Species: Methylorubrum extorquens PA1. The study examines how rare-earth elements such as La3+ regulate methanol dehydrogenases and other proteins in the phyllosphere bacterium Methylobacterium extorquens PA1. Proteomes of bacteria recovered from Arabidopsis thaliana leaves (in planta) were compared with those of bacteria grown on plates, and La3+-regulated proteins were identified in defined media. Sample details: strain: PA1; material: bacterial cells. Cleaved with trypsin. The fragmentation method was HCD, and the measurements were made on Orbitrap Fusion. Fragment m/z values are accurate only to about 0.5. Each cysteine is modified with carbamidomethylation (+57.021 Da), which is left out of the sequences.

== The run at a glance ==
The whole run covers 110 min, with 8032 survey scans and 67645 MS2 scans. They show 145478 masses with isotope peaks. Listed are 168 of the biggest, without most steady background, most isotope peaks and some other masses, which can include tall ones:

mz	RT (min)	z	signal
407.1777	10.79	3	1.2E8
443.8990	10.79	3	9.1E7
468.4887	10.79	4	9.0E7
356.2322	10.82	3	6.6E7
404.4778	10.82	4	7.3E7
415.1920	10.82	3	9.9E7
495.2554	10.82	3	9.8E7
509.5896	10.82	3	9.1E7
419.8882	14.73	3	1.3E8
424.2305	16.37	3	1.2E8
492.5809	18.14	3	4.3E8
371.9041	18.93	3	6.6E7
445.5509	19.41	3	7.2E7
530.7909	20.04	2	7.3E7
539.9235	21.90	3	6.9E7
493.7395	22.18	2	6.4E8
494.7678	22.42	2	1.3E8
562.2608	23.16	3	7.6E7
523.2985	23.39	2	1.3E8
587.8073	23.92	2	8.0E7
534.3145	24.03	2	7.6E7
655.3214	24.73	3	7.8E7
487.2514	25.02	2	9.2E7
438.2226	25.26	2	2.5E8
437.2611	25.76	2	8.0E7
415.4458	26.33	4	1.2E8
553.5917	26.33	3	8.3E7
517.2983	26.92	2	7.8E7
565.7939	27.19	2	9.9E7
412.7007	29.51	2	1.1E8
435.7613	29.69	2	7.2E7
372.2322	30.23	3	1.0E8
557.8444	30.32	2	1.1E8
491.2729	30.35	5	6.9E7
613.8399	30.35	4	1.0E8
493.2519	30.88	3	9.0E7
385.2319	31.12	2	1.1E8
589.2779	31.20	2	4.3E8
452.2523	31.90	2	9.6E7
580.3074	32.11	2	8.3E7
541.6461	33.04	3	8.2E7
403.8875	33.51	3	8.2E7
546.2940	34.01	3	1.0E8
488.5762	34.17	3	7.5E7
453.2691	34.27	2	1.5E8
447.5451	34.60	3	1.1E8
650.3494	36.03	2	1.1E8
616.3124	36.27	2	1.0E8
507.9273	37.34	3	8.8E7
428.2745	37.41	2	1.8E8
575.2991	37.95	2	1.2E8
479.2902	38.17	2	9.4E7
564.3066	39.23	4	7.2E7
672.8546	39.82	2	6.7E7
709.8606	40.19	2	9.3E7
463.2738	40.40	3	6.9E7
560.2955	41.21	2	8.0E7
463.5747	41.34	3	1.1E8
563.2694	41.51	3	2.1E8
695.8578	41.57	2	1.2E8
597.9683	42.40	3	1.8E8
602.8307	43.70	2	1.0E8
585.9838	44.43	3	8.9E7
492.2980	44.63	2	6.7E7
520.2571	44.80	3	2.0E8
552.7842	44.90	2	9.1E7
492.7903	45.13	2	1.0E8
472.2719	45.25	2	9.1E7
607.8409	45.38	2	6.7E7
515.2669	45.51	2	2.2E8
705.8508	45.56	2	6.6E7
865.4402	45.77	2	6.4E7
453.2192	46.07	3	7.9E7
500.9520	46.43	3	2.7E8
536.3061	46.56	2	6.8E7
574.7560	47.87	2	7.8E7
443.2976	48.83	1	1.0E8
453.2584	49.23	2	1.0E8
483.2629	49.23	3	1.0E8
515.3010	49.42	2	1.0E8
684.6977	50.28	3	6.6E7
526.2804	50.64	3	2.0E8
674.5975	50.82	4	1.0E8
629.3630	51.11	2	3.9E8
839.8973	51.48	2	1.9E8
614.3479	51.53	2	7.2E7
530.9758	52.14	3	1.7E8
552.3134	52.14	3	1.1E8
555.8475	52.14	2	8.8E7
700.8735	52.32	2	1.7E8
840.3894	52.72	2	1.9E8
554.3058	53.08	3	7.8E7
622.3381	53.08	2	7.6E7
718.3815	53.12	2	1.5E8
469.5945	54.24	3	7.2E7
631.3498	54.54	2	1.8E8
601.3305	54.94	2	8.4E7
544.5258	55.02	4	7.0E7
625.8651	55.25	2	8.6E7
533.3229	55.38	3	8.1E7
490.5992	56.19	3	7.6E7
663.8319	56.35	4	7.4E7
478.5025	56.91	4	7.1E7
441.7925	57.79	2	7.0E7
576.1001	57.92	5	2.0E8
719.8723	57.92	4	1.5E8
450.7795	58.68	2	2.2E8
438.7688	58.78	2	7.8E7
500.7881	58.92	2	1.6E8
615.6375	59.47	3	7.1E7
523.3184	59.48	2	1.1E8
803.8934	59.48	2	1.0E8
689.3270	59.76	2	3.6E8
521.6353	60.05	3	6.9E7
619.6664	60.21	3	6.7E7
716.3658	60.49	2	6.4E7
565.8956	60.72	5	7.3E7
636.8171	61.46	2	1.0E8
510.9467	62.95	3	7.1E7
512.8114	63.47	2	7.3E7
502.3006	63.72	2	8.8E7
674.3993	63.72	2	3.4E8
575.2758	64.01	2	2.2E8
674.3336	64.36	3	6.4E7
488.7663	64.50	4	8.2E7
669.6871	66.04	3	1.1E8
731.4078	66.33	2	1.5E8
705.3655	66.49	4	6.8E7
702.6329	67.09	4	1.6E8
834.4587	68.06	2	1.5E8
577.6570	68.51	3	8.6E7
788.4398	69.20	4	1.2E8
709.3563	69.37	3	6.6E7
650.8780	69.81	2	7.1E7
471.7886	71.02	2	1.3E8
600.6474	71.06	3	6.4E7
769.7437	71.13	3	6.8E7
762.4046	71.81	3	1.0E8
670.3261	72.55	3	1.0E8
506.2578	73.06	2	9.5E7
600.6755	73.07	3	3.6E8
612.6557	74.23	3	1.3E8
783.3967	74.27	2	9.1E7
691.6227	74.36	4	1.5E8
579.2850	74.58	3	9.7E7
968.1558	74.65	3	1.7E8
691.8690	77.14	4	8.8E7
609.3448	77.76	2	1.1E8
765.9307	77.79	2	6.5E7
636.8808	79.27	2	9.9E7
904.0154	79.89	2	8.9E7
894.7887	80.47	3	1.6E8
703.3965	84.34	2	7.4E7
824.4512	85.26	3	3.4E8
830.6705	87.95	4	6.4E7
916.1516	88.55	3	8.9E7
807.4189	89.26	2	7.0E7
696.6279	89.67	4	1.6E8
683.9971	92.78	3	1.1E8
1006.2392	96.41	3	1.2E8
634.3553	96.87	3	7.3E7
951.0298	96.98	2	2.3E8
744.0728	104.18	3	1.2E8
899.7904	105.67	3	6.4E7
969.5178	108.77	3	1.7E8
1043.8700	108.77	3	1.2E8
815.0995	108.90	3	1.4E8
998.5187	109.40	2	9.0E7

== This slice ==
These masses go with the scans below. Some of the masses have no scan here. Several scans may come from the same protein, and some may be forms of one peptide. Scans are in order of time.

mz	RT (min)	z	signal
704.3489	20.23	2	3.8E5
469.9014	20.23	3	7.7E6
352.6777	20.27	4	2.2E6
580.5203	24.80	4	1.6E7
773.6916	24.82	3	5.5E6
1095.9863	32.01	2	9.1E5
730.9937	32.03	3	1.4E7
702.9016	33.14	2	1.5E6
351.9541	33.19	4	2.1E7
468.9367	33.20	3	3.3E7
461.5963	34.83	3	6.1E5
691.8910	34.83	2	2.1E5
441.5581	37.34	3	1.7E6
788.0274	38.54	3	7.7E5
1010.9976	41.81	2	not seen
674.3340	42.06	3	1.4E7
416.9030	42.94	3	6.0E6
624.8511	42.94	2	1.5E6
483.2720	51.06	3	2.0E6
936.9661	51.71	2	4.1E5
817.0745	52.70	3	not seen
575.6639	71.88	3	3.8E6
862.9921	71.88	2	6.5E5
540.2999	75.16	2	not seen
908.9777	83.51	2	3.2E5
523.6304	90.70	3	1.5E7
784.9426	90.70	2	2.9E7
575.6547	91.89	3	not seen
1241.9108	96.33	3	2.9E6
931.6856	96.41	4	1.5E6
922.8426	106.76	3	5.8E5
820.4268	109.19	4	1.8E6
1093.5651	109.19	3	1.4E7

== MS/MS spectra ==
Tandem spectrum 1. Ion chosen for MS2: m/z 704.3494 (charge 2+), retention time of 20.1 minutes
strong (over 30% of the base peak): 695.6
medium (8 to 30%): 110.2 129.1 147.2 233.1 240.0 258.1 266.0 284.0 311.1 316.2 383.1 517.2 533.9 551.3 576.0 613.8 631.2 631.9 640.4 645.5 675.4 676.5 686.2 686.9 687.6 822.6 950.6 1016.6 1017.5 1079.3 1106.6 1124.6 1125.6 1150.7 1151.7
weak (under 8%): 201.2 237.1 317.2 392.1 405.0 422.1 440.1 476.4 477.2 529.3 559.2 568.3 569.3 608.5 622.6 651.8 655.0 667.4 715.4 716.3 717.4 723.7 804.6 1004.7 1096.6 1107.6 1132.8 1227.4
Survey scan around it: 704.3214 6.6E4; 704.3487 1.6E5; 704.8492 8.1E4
Identified fragments: 147.2 y1 +K; 284.0 y2 +H; 383.1 y3 +V; 675.4 y5 +YE; 822.6 y6 +F; 950.6 y7 +K; 1150.7 y9 +AE; 576.0 y9^2; 258.1 b2 +EQ; 1124.6 b9; 129.1 y1-18; 804.6 y6-18; 1132.8 y9-18; 240.0 b2-18; 311.1 b3-18; 440.1 b4-18; 568.3 b5-18; 715.4 b6-18; 716.3 b6-17; 1106.6 b9-18; 1096.6 a9; 695.6 precursor-18^2; 110.2 H immonium; 1151.7 y9 13C
Top hit: EQAEKFYEVHK
Confidence in the match: 0.99
Also possible: nothing close

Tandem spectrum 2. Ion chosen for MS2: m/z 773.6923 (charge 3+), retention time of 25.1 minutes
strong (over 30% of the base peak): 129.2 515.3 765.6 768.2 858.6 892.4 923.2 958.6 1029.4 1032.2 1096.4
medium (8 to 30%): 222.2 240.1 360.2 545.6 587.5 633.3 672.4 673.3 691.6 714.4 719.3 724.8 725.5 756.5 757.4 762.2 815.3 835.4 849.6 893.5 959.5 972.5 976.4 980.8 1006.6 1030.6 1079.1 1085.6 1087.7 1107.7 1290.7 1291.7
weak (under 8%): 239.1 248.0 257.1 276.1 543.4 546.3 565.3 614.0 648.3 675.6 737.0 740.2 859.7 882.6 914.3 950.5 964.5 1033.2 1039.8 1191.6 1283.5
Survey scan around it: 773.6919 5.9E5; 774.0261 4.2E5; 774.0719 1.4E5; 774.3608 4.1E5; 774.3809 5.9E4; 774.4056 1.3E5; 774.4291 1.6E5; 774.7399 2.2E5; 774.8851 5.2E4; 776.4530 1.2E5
Identified fragments: 360.2 y3 +NAR; 633.3 y6 +SAD; 835.4 y8 +SD; 892.4 y9 +G; 1029.4 y10 +H; 515.3 y10^2; 672.4 y13^2 +NTV; 737.0 y14^2 +E; 765.6 y15^2 +G; 815.3 y16^2 +V; 858.6 y17^2 +S; 958.6 y19^2 +AE; 1032.2 y20^2 +F; 1096.4 y21^2 +Q; 257.1 b2 +KQ; 129.2 b2^2; 976.4 b9; 1191.6 b11 +NT; 1290.7 b12 +V; 714.4 b13^2 +H; 980.8 b19^2; 756.5 y15-18^2; 849.6 y17-18^2; 239.1 b2-18; 240.1 b2-17; 587.5 b11-18^2; 923.2 y18^2 or b18^2; 893.5 y9 13C; 1030.6 y10 13C; 1291.7 b12 13C
Top hit: KQFAESVGENTVHGSDSADNAR
Confidence in the match: 0.99
Also possible: nothing close

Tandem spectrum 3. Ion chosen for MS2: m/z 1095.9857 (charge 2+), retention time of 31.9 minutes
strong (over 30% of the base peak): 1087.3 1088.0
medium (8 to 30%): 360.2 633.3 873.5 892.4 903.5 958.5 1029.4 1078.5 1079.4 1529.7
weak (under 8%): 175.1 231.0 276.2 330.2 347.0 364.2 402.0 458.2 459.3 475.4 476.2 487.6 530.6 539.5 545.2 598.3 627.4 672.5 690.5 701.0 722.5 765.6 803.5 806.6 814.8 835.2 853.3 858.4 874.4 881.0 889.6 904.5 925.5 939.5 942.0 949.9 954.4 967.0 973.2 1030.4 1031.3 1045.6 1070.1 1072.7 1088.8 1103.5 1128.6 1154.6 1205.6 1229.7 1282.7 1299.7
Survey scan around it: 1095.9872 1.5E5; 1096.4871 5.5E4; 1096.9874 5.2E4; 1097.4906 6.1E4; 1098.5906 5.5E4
Against scan 2, the neutral mass is about 128.10 Da lighter. Recurring here: scan 2's y3, y6, y9, y10, y13^2, y17^2 and y19^2.
Identified fragments: 175.1 y1 +R; 360.2 y3 +NA; 475.4 y4 +D; 633.3 y6 +SA; 892.4 y9 +GSD; 1029.4 y10 +H; 1128.6 y11 +V; 1229.7 y12 +T; 672.5 y13^2 +N; 1529.7 y15 +GE; 858.4 y17^2 +SV; 958.5 y19^2 +AE; 276.2 b2 +QF; 347.0 b3 +A; 476.2 b4 +E; 1299.7 b12; 330.2 b3-17; 545.2 b5-18; 1282.7 b12-17; 1087.3 precursor-18^2; 1030.4 y10 13C
Top hit: QFAESVGENTVHGSDSADNAR
Confidence in the match: 0.99
Also possible: nothing close

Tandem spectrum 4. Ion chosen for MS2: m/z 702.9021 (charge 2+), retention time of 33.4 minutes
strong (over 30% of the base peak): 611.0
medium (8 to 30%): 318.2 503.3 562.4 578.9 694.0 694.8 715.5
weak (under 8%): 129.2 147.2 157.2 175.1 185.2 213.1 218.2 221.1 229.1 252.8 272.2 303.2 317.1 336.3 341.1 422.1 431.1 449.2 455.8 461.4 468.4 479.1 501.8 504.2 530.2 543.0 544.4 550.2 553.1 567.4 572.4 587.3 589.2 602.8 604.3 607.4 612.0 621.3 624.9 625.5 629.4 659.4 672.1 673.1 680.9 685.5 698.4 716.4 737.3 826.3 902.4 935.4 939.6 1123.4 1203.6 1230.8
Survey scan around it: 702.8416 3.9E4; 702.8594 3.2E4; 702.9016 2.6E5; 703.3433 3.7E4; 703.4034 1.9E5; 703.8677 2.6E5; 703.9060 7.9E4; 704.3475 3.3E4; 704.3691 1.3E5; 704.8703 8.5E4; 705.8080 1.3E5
Identified fragments: 175.1 y1 +R; 503.3 y4 +ATR; 715.5 y6 +PD; 578.9 y10^2; 336.3 b3 +TFS; 449.2 b4 +I; 562.4 b5 +L; 902.4 b8 +KPD; 1230.8 b11 +ATR; 157.2 y1-18; 698.4 y6-17; 939.6 y8-17; 318.2 b3-18; 431.1 b4-18; 544.4 b5-18; 221.1 a2; 694.0 precursor-18^2; 504.2 y4 13C; 716.4 y6 13C
Top hit: TFSILKPDATRR
Confidence in the match: 0.99
Also possible: nothing close

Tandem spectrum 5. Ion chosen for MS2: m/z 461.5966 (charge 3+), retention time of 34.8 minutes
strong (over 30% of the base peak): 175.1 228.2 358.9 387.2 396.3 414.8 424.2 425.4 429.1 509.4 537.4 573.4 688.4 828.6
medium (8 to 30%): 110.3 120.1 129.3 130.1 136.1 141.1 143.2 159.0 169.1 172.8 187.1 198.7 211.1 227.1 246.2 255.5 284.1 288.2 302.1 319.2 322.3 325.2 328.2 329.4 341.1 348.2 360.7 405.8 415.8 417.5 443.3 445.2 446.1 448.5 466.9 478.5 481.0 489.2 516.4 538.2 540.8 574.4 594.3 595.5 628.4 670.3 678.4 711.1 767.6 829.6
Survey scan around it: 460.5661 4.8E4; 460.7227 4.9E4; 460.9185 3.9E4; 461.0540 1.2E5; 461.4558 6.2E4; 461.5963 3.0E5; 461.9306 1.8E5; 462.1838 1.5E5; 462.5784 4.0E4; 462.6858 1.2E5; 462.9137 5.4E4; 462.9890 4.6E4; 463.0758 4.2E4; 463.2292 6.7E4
Identified fragments: 175.1 y1 +R; 288.2 y2 +I; 387.2 y3 +V; 516.4 y4 +E; 573.4 y5 +G; 688.4 y6 +D; 228.2 b2 +AR; 325.2 b3 +P; 424.2 b4 +V; 537.4 b5 +I; 594.3 b6 +G; 348.2 b7^2 +T; 405.8 b8^2 +D; 211.1 b2-17; 425.4 b4 13C; 538.2 b5 13C; 574.4 y5 13C
Top hit: ARPVIGTDGEVIR
Confidence in the match: 0.99
Also possible: nothing close

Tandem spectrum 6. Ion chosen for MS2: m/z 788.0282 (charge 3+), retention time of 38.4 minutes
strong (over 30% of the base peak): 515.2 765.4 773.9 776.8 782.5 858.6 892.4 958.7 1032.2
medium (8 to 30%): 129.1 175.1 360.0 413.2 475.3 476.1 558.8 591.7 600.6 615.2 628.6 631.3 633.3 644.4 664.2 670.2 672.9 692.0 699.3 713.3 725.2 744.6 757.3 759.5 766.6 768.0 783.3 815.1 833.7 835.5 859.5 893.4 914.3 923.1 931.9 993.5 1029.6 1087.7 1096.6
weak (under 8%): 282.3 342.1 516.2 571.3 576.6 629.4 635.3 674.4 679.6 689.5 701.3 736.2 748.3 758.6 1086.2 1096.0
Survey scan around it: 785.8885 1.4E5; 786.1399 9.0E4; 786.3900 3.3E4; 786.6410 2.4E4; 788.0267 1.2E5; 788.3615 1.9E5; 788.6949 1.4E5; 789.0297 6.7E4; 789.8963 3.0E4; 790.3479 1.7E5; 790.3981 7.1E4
Identified fragments: 175.1 y1 +R; 360.0 y3 +NA; 475.3 y4 +D; 633.3 y6 +SA; 748.3 y7 +D; 835.5 y8 +S; 892.4 y9 +G; 1029.6 y10 +H; 515.2 y10^2; 765.4 y15^2; 815.1 y16^2 +V; 858.6 y17^2 +S; 923.1 y18^2 +E; 958.7 y19^2 +A; 1032.2 y20^2 +F; 1096.0 y21^2 +Q; 736.2 b13^2; 342.1 y3-18; 282.3 b2-18; 782.5 precursor-18^3; 893.4 y9 13C
Top hit: K(+43.01)QFAESVGENTVHGSDSADNAR
Confidence in the match: 0.40
Also possible: (+43.01)-KQFAESVGENTVHGSDSADNAR, probability 0.15
The peaks do not settle the modification site.

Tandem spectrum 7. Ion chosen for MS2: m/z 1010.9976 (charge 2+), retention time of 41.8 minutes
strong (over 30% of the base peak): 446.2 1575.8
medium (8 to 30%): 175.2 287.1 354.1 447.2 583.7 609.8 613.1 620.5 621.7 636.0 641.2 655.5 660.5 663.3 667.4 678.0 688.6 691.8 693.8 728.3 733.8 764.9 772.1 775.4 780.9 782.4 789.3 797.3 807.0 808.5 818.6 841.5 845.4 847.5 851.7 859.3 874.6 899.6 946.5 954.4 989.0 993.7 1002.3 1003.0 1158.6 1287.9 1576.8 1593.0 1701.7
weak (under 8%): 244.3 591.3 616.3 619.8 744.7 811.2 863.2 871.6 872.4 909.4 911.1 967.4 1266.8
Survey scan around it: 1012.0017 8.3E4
Identified fragments: 175.2 y1 +R; 446.2 y4 +GTI; 1701.7 y17; 851.7 y17^2; 1575.8 b15; 789.3 b7-18; 1002.3 precursor-18^2; 447.2 y4 13C; 1576.8 b15 13C
Top hit: YREVMGATNPAQAADGTIR
Confidence in the match: 0.60
Also possible: nothing close

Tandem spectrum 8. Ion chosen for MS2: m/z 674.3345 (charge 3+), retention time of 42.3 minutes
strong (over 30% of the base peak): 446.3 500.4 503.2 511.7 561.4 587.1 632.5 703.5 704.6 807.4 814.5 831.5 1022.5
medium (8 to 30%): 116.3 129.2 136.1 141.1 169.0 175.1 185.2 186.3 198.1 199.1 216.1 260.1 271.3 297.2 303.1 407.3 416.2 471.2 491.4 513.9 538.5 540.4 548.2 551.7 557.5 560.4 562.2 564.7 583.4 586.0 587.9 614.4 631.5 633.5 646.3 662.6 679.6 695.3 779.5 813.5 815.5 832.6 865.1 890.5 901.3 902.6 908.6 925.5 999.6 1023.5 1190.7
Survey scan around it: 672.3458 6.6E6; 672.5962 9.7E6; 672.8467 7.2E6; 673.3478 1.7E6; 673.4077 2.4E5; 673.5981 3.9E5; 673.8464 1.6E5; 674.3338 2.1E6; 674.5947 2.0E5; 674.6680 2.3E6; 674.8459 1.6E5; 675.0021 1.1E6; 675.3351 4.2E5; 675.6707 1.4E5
Identified fragments: 175.1 y1 +R; 446.3 y4 +GTI; 561.4 y5 +D; 632.5 y6 +A; 703.5 y7 +A; 831.5 y8 +Q; 902.6 y9 +A; 999.6 y10 +P; 500.4 y10^2; 557.5 y11^2 +N; 807.4 b7; 908.6 b8 +T; 1022.5 b9 +N; 511.7 b9^2; 560.4 b10^2 +P; 1190.7 b11 +A; 695.3 b13^2 +QA; 271.3 y2-17; 614.4 y6-18; 813.5 y8-18; 814.5 y8-17; 890.5 b8-18; 779.5 a7 or b15-18^2; 136.1 Y immonium; 562.2 y5 13C; 633.5 y6 13C; 704.6 y7 13C; 815.5 y8-17 13C; 832.6 y8 13C; 1023.5 b9 13C
Top hit: YREVMGATNPAQAADGTIR
Confidence in the match: 0.99
Also possible: nothing close

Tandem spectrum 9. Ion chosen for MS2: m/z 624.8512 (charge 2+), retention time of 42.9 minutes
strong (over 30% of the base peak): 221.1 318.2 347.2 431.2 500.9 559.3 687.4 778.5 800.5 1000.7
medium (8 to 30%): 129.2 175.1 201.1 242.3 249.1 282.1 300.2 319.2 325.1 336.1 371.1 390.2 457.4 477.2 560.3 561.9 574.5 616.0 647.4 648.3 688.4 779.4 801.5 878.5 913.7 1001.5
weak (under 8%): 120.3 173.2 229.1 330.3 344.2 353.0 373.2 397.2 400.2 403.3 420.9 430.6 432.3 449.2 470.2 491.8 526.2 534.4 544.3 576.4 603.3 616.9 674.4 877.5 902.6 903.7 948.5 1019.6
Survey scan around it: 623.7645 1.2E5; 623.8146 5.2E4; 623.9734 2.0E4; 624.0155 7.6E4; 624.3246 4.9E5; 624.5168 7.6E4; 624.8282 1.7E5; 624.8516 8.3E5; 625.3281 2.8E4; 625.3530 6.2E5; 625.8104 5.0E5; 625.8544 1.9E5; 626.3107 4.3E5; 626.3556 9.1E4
Against scan 4, this peptide measures about 156.10 Da lighter. The peaks in common include scan 4's b3, b4, b8 and y1. Shifted by that mass, divided by the ion's charge: scan 4's y4 to 347.2 (y3 here), y6 to 559.3 (y5 here), y10^2 to 500.9 (y9^2 here).
Identified fragments: 175.1 y1 +R; 347.2 y3 +AT; 559.3 y5 +PD; 687.4 y6 +K; 344.2 y6^2; 800.5 y7 +L; 913.7 y8 +I; 457.4 y8^2; 1000.7 y9 +S; 500.9 y9^2; 574.5 y10^2 +F; 249.1 b2 +TF; 336.1 b3 +S; 449.2 b4 +I; 902.6 b8; 330.3 y3-17; 318.2 b3-18; 431.2 b4-18; 544.3 b5-18; 221.1 a2; 534.4 a5; 616.0 precursor-18^2; 120.3 F immonium; 432.3 b4-18 13C; 560.3 y5 13C; 688.4 y6 13C; 801.5 y7 13C; 1001.5 y9 13C
Top hit: TFSILKPDATR
Confidence in the match: 0.99
Also possible: nothing close

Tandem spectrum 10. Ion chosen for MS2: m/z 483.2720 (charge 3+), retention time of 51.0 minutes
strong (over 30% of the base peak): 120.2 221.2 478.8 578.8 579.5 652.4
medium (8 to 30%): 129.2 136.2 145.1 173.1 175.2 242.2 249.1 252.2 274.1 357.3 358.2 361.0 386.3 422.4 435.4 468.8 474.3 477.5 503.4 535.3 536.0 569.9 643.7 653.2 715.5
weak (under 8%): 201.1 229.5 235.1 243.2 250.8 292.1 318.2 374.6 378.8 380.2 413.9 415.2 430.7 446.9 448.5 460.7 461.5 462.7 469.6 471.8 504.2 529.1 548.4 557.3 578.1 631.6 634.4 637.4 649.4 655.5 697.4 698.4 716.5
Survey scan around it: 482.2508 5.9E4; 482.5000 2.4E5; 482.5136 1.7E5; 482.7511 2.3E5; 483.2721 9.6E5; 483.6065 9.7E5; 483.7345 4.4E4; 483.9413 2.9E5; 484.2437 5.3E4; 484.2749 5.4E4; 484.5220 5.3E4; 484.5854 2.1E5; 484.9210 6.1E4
Relative to scan 4, this peptide measures about 43.00 Da heavier. Shared peaks include scan 4's y1, y4, y6 and y10^2.
Identified fragments: 175.2 y1 +R; 503.4 y4 +ATR; 252.2 y4^2; 715.5 y6 +PD; 422.4 y7^2 +K; 478.8 y8^2 +L; 535.3 y9^2 +I; 578.8 y10^2 +S; 652.4 y11^2 +F; 145.1 b1 +(+43.01)-T; 292.1 b2 +F; 637.4 b11^2; 274.1 b2-18; 474.3 b4-18; 358.2 y6^2 or b6-18^2; 477.5 precursor-18^3; 120.2 F immonium
Top hit: (+43.01)-TFSILKPDATRR
Confidence in the match: 0.90
Also possible: nothing close

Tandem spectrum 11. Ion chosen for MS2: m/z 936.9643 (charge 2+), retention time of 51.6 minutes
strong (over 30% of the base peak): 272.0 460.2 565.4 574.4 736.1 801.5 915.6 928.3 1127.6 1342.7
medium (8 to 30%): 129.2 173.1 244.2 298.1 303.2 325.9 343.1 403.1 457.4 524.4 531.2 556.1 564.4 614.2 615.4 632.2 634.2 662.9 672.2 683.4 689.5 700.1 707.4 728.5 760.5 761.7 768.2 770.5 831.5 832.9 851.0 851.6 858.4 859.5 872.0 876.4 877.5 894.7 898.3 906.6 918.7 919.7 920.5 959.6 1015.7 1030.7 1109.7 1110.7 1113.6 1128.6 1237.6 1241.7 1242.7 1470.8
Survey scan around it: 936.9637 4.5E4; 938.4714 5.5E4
Identified fragments: 303.2 y2 +RK; 574.4 y5 +GTI; 689.5 y6 +D; 760.5 y7 +A; 831.5 y8 +A; 959.6 y9 +Q; 1030.7 y10 +A; 1127.6 y11 +P; 564.4 y11^2; 1241.7 y12 +N; 1342.7 y13 +T; 672.2 y13^2; 707.4 y14^2 +A; 1470.8 y15 +G; 736.1 y15^2; 801.5 y16^2 +M; 851.0 y17^2 +V; 173.1 b1 +(+43.01)-E; 272.0 b2 +V; 403.1 b3 +M; 460.2 b4 +G; 531.2 b5 +A; 632.2 b6 +T; 1113.6 b11; 614.2 b6-18; 244.2 a2; 928.3 precursor-18^2; 1128.6 y11 13C; 1242.7 y12 13C
Top hit: (+43.01)-EVMGATNPAQAADGTIRK
Confidence in the match: 0.90
Also possible: nothing close

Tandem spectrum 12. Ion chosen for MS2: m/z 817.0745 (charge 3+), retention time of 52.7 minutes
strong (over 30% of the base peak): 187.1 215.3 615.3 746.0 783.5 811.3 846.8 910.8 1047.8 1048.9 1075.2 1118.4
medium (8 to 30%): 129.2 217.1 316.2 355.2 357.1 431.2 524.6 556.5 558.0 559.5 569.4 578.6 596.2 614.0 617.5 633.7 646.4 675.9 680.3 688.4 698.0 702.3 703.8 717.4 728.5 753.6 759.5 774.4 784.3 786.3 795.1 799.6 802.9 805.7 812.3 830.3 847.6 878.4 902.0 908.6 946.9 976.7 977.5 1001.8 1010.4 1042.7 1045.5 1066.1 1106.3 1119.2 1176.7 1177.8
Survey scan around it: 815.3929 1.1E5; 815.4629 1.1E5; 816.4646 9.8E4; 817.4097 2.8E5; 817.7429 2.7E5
Identified fragments: 633.7 y6; 976.7 y9 +DLD; 1047.8 y10 +A; 524.6 y10^2; 1176.7 y11 +E; 698.0 y13^2 +AF; 846.8 y16^2 +APE; 910.8 y17^2 +K; 1010.4 y19^2 +QA; 1118.4 y21^2 +SE; 746.0 y21^3; 783.5 y22^3 +L; 215.3 b2 +TL; 431.2 b4 +SE; 559.5 b5 +Q; 702.3 b13^2; 795.1 b15^2 +AD; 129.2 y1-18; 786.3 b15-18^2; 187.1 a2; 977.5 y9 13C
Top hit: TLSEQAKAPEAFEADLDKAEASK
Confidence in the match: 0.99
Also possible: nothing close

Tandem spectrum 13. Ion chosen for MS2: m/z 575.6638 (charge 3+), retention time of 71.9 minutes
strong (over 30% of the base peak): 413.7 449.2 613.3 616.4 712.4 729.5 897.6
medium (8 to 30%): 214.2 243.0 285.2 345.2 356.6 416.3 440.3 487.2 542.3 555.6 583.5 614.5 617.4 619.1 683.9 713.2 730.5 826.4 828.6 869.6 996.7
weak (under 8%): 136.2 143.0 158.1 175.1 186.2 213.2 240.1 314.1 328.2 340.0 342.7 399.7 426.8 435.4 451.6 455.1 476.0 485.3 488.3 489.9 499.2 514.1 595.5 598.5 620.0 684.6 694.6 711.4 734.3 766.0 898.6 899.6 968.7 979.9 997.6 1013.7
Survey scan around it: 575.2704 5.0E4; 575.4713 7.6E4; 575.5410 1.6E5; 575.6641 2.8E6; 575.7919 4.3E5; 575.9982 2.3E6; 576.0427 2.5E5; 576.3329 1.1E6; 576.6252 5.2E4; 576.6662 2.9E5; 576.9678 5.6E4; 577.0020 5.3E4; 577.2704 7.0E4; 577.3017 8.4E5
Identified fragments: 175.1 y1 +R; 345.2 y3 +GL; 416.3 y4 +A; 487.2 y5 +A; 616.4 y6 +E; 729.5 y7 +I; 828.6 y8 +V; 899.6 y9 +A; 1013.7 y10 +N; 485.3 b4; 542.3 b5 +G; 613.3 b6 +A; 712.4 b7 +V; 826.4 b8 +N; 413.7 b8^2; 897.6 b9 +A; 449.2 b9^2; 996.7 b10 +V; 555.6 b11^2 +I; 158.1 y1-17; 328.2 y3-17; 711.4 y7-18; 583.5 y12-18^2; 440.3 b9-18^2; 488.3 y5 13C; 614.5 b6 13C; 617.4 y6 13C; 730.5 y7 13C; 898.6 b9 13C; 997.6 b10 13C
Top hit: RNITGAVNAVIEAAGLR
Confidence in the match: 0.99
Also possible: nothing close

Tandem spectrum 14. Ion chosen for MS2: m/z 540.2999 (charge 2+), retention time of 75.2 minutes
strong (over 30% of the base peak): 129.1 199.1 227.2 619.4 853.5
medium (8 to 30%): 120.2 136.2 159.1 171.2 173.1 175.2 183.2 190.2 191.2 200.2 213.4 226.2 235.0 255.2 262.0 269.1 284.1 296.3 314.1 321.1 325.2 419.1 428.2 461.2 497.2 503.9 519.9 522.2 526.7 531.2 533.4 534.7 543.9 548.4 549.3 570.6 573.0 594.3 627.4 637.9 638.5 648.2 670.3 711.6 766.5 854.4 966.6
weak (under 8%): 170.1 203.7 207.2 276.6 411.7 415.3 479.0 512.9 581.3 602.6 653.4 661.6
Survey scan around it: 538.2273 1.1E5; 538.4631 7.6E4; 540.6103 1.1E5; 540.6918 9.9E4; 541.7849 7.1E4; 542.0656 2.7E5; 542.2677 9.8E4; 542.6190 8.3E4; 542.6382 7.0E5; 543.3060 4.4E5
Identified fragments: 175.2 y1 +R; 419.1 y3 +MI; 548.4 y4 +E; 619.4 y5 +A; 766.5 y6 +F; 853.5 y7 +S; 966.6 y8 +L; 227.2 b2 +IL; 314.1 b3 +S; 461.2 b4 +F; 661.6 b6 +AE; 296.3 b3-18; 199.1 a2; 120.2 F immonium; 549.3 y4 13C; 854.4 y7 13C
Top hit: ILSFAEMIR
Confidence in the match: 0.99
Also possible: nothing close

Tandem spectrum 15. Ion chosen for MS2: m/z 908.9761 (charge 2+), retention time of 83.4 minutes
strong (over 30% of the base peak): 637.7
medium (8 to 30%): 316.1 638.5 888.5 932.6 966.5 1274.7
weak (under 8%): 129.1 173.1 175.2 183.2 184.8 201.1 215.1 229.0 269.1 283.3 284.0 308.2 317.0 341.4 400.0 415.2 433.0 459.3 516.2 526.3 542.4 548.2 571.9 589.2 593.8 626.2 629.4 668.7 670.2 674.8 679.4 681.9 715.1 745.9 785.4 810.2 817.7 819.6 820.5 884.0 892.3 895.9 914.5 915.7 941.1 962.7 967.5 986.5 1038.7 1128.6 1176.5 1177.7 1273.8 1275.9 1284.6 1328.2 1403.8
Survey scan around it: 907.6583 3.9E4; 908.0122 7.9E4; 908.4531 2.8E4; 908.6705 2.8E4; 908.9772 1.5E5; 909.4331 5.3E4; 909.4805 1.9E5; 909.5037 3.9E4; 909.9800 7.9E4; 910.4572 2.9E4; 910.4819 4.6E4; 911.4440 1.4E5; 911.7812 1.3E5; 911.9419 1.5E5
Identified fragments: 175.2 y1 +R; 819.6 y8; 966.5 y9 +F; 1273.8 y12 +PPI; 637.7 y12^2; 201.1 b2 +SL; 316.1 b3 +D; 415.2 b4 +V; 183.2 b2-18; 526.3 b5-18; 173.1 a2; 1128.6 a11; 820.5 y8 13C; 967.5 y9 13C
Top hit: SLDVEPPIFASVNVSSR
Confidence in the match: 0.95
Also possible: nothing close

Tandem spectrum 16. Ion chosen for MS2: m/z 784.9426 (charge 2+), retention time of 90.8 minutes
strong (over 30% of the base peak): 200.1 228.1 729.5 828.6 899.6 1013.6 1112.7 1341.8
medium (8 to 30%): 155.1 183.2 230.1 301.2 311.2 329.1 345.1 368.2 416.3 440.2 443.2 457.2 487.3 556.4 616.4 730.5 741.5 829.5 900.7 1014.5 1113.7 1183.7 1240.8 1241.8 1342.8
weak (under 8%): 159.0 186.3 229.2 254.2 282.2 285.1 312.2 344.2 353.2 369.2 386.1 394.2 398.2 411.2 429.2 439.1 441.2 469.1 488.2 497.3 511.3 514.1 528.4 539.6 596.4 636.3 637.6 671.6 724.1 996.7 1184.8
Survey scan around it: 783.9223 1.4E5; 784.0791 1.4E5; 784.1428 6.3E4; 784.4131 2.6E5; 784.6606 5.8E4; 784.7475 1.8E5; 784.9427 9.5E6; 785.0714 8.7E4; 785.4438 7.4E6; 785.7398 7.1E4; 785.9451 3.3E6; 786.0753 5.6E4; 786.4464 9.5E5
Compared with scan 13, the neutral mass is about 156.10 Da lighter. The peaks in common include that scan's y3, y4, y5, y6, y7, y8, y9 and y10. Moved by the same mass: scan 13's b4 to 329.1 (b3 here), b5 to 386.1 (b4 here), b6 to 457.2 (b5 here), b7 to 556.4 (b6 here), b9 to 741.5 (b8 here).
Identified fragments: 345.1 y3 +GLR; 416.3 y4 +A; 487.3 y5 +A; 616.4 y6 +E; 729.5 y7 +I; 828.6 y8 +V; 899.6 y9 +A; 1013.6 y10 +N; 1112.7 y11 +V; 1183.7 y12 +A; 1240.8 y13 +G; 1341.8 y14 +T; 671.6 y14^2; 228.1 b2 +NI; 329.1 b3 +T; 386.1 b4 +G; 457.2 b5 +A; 556.4 b6 +V; 741.5 b8 +NA; 996.7 y10-17; 311.2 b3-18; 368.2 b4-18; 440.2 b5-17; 200.1 a2; 301.2 a3; 429.2 a5; 528.4 a6; 488.2 y5 13C; 730.5 y7 13C; 829.5 y8 13C; 900.7 y9 13C; 1014.5 y10 13C; 1113.7 y11 13C; 1184.8 y12 13C; 1241.8 y13 13C; 1342.8 y14 13C
Top hit: NITGAVNAVIEAAGLR
Confidence in the match: 0.99
Also possible: nothing close

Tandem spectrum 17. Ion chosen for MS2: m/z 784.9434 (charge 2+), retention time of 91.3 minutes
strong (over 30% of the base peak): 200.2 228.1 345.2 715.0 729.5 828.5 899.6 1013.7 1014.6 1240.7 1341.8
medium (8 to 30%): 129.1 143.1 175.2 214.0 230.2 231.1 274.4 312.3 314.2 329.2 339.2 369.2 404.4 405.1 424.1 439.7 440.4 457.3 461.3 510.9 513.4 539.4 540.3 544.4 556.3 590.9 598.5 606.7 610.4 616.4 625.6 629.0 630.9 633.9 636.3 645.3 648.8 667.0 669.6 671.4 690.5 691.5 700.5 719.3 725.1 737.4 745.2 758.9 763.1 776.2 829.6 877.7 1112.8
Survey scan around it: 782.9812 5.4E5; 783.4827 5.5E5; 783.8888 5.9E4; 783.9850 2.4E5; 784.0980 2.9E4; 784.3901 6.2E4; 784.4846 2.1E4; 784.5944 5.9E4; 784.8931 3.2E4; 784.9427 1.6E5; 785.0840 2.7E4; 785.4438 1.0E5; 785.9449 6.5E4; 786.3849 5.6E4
Same precursor as scan 16 and at about the same time. Shared peaks include scan 16's y7, y8, y9, y10, y11, y13, y14 and y14^2.
Identified fragments: 175.2 y1 +R; 345.2 y3 +GL; 616.4 y6 +EAA; 729.5 y7 +I; 828.5 y8 +V; 899.6 y9 +A; 1013.7 y10 +N; 1112.8 y11 +V; 1240.7 y13 +GA; 1341.8 y14 +T; 671.4 y14^2; 228.1 b2 +NI; 329.2 b3 +T; 457.3 b5 +GA; 556.3 b6 +V; 312.3 b3-17; 369.2 b4-17; 539.4 b6-17; 200.2 a2; 776.2 precursor-18^2; 829.6 y8 13C; 1014.6 y10 13C
Top hit: NITGAVNAVIEAAGLR
Confidence in the match: 0.99
Also possible: nothing close

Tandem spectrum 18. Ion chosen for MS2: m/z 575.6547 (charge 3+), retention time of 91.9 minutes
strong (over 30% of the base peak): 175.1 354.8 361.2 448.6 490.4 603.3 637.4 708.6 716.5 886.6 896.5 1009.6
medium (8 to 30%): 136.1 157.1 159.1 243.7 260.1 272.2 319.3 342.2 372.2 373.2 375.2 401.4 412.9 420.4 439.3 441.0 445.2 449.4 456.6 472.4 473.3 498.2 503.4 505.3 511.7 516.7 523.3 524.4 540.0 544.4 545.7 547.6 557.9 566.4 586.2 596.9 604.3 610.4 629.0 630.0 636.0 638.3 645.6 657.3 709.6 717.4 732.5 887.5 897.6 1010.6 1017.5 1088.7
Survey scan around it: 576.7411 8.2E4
Identified fragments: 175.1 y1 +R; 716.5 y6; 896.5 b9; 448.6 b9^2; 1009.6 b10 +L; 505.3 b10^2; 157.1 y1-18; 717.4 y6 13C; 897.6 b9 13C; 1010.6 b10 13C
Top hit: VTLDAPAIDLTPTIER
Confidence in the match: 0.40
Also possible: TPAAPARSSGLPFVPTR, probability 0.05
More than one peptide fits the precursor and some of the fragments.

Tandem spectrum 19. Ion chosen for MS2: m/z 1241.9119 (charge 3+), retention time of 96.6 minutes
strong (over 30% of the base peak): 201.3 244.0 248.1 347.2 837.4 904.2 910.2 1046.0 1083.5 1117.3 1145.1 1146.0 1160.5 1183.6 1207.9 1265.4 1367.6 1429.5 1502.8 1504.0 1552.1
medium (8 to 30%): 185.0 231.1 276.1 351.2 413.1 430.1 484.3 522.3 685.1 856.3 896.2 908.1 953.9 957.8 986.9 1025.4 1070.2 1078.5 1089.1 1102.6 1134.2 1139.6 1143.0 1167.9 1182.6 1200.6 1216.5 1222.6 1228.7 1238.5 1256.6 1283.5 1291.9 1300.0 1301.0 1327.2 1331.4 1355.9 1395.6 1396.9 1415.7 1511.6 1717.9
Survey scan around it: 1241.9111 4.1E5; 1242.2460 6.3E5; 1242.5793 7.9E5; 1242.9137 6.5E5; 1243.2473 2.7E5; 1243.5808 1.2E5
Identified fragments: 1083.5 y20^2; 1331.4 y25^2; 276.1 b2 +QF; 347.2 b3 +A; 1207.9 b23^2; 1300.0 b25^2 +IA; 1511.6 b28^2 +QFF; 1046.0 b29^3 +N; 1089.1 b30^3 +E; 248.1 a2; 1415.7 a14
Top hit: QFAESVGENTVHGSDSADNARLEIAQFFNEADIAA
Confidence in the match: 0.90
Also possible: nothing close

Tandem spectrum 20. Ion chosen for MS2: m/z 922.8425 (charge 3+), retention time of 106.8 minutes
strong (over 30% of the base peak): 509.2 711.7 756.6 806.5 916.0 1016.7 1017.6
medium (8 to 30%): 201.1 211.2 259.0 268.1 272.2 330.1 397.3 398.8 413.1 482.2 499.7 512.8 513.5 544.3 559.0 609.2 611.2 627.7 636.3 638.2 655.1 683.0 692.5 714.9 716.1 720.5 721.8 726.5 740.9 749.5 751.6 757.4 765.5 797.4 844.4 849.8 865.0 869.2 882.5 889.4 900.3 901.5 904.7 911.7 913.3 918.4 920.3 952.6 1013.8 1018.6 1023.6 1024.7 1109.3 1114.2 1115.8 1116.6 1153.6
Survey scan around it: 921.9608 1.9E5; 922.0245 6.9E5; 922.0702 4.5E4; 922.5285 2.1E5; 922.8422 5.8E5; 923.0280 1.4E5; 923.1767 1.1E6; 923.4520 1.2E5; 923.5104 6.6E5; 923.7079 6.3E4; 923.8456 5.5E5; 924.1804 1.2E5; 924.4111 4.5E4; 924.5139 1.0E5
Identified fragments: 749.5 y6; 806.5 y7 +G; 1016.7 y9 +PL; 509.2 y9^2; 1115.8 y10 +V; 211.2 b2 +IP; 756.6 b7; 952.6 b9 +PV; 1023.6 b10 +A; 720.5 b14^2; 683.0 b13-18^2; 711.7 b14-18^2; 757.4 b7 13C; 1024.7 b10 13C; 1116.6 y10 13C
Top hit: IPPSTFLPVAEETGVIVPLGNFAIER
Confidence in the match: 0.90
Also possible: nothing close

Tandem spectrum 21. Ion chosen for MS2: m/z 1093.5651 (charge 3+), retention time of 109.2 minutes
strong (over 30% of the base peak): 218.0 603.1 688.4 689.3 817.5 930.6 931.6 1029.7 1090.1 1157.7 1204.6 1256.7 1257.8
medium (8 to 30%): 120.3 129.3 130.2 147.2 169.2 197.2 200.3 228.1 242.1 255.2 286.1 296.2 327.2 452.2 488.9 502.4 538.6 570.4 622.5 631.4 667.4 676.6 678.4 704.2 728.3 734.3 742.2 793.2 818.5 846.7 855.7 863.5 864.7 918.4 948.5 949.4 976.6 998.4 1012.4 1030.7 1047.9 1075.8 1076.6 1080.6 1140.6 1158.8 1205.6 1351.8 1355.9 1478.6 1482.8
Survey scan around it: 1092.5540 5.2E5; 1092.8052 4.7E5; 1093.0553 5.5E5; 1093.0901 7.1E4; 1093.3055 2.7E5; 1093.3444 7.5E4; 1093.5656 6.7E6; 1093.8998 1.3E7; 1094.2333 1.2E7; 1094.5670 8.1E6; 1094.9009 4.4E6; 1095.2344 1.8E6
Identified fragments: 147.2 y1 +K; 502.4 y5; 631.4 y6 +E; 688.4 y7 +G; 817.5 y8 +E; 930.6 y9 +L; 1029.7 y10 +V; 1157.7 y11 +Q; 1256.7 y12 +V; 1355.9 y13 +V; 728.3 y14^2 +V; 286.1 b2 +ER; 863.5 b7; 976.6 b8 +L; 488.9 b8^2; 1075.8 b9 +V; 538.6 b9^2; 1204.6 b10 +E; 603.1 b10^2; 1351.8 b11 +F; 676.6 b11^2; 1482.8 b12 +M; 742.2 b12^2; 864.7 b15^2 +TSG; 1012.4 b18^2 +PVV; 129.3 y1-18; 200.3 y2-18; 1140.6 y11-17; 855.7 b15-18^2; 120.3 F immonium; 689.3 y7 13C; 818.5 y8 13C; 931.6 y9 13C; 1030.7 y10 13C; 1158.8 y11 13C; 1205.6 b10 13C; 1257.8 y12 13C
Top hit: ERPFFGELVEFMTSGPVVVQVLEGENAVAK
Confidence in the match: 0.99
Also possible: nothing close

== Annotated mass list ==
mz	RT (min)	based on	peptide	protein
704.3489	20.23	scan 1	EQAEKFYEVHK	ndk
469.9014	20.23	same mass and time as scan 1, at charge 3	EQAEKFYEVHK	ndk
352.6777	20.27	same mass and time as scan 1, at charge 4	EQAEKFYEVHK	ndk
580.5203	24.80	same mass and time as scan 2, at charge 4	KQFAESVGENTVHGSDSADNAR	ndk
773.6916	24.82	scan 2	KQFAESVGENTVHGSDSADNAR	ndk
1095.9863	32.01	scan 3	QFAESVGENTVHGSDSADNAR	ndk
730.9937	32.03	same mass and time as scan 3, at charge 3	QFAESVGENTVHGSDSADNAR	ndk
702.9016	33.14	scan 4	TFSILKPDATRR	ndk
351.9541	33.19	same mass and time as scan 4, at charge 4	TFSILKPDATRR	ndk
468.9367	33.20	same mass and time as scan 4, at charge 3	TFSILKPDATRR	ndk
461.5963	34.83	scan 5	ARPVIGTDGEVIR	Diguanylate cyclase (GGDEF domain)/phosphodiesterase (EAL domain) with PAS/PAC and GAF sensor domains (A0A2N9ATH2)
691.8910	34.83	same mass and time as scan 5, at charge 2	ARPVIGTDGEVIR	Diguanylate cyclase (GGDEF domain)/phosphodiesterase (EAL domain) with PAS/PAC and GAF sensor domains (A0A2N9ATH2)
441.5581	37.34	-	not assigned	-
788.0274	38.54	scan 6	K(+43.01)QFAESVGENTVHGSDSADNAR (only a guess)	ndk, if the peptide is right
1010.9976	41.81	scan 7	YREVMGATNPAQAADGTIR (uncertain)	ndk, if the peptide is right
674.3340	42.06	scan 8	YREVMGATNPAQAADGTIR	ndk
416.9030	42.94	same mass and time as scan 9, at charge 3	TFSILKPDATR	ndk
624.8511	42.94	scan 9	TFSILKPDATR	ndk
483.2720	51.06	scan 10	(+43.01)-TFSILKPDATRR	ndk
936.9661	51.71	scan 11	(+43.01)-EVMGATNPAQAADGTIRK	ndk
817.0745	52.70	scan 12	TLSEQAKAPEAFEADLDKAEASK	DUF3072 domain-containing protein (A0A1S1PBB4)
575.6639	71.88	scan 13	RNITGAVNAVIEAAGLR	ndk
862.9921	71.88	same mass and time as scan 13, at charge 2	RNITGAVNAVIEAAGLR	ndk
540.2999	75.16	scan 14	ILSFAEMIR	Diguanylate cyclase (GGDEF domain)/phosphodiesterase (EAL domain) with PAS/PAC and GAF sensor domains (A0A2N9ATH2)
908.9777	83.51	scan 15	SLDVEPPIFASVNVSSR	Diguanylate cyclase (GGDEF domain)/phosphodiesterase (EAL domain) with PAS/PAC and GAF sensor domains (A0A2N9ATH2)
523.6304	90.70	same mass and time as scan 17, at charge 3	NITGAVNAVIEAAGLR	ndk
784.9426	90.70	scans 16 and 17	NITGAVNAVIEAAGLR	ndk
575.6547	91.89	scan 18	VTLDAPAIDLTPTIER (only a guess)	Diguanylate cyclase (GGDEF domain)/phosphodiesterase (EAL domain) with PAS/PAC and GAF sensor domains (A0A2N9ATH2), if the peptide is right
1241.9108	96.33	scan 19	QFAESVGENTVHGSDSADNARLEIAQFFNEADIAA	ndk
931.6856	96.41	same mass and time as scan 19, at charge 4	QFAESVGENTVHGSDSADNARLEIAQFFNEADIAA	ndk
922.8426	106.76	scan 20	IPPSTFLPVAEETGVIVPLGNFAIER	Diguanylate cyclase (GGDEF domain)/phosphodiesterase (EAL domain) with PAS/PAC and GAF sensor domains (A0A2N9ATH2)
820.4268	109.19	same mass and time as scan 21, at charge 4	ERPFFGELVEFMTSGPVVVQVLEGENAVAK	ndk
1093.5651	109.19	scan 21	ERPFFGELVEFMTSGPVVVQVLEGENAVAK	ndk

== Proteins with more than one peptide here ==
- Scans 1, 2, 3, 4, 8, 9, 10, 11, 13, 16, 17, 19 and 21: 11 peptides of Nucleoside diphosphate kinase (ndk, A9W4A4, Methylorubrum extorquens). These scans cover residues 6-33 and 45-140 of its 140 residues. Scans 6 and 7 may belong here too.
- Scans 5, 14, 15 and 20: 4 peptides of Diguanylate cyclase (GGDEF domain)/phosphodiesterase (EAL domain) with PAS/PAC and GAF sensor domains (TK0001_3898, A0A2N9ATH2, Methylorubrum extorquens). These scans cover residues 609-621, 740-748, 873-898 and 909-925 of its 1082 residues. Scan 18 may belong here too.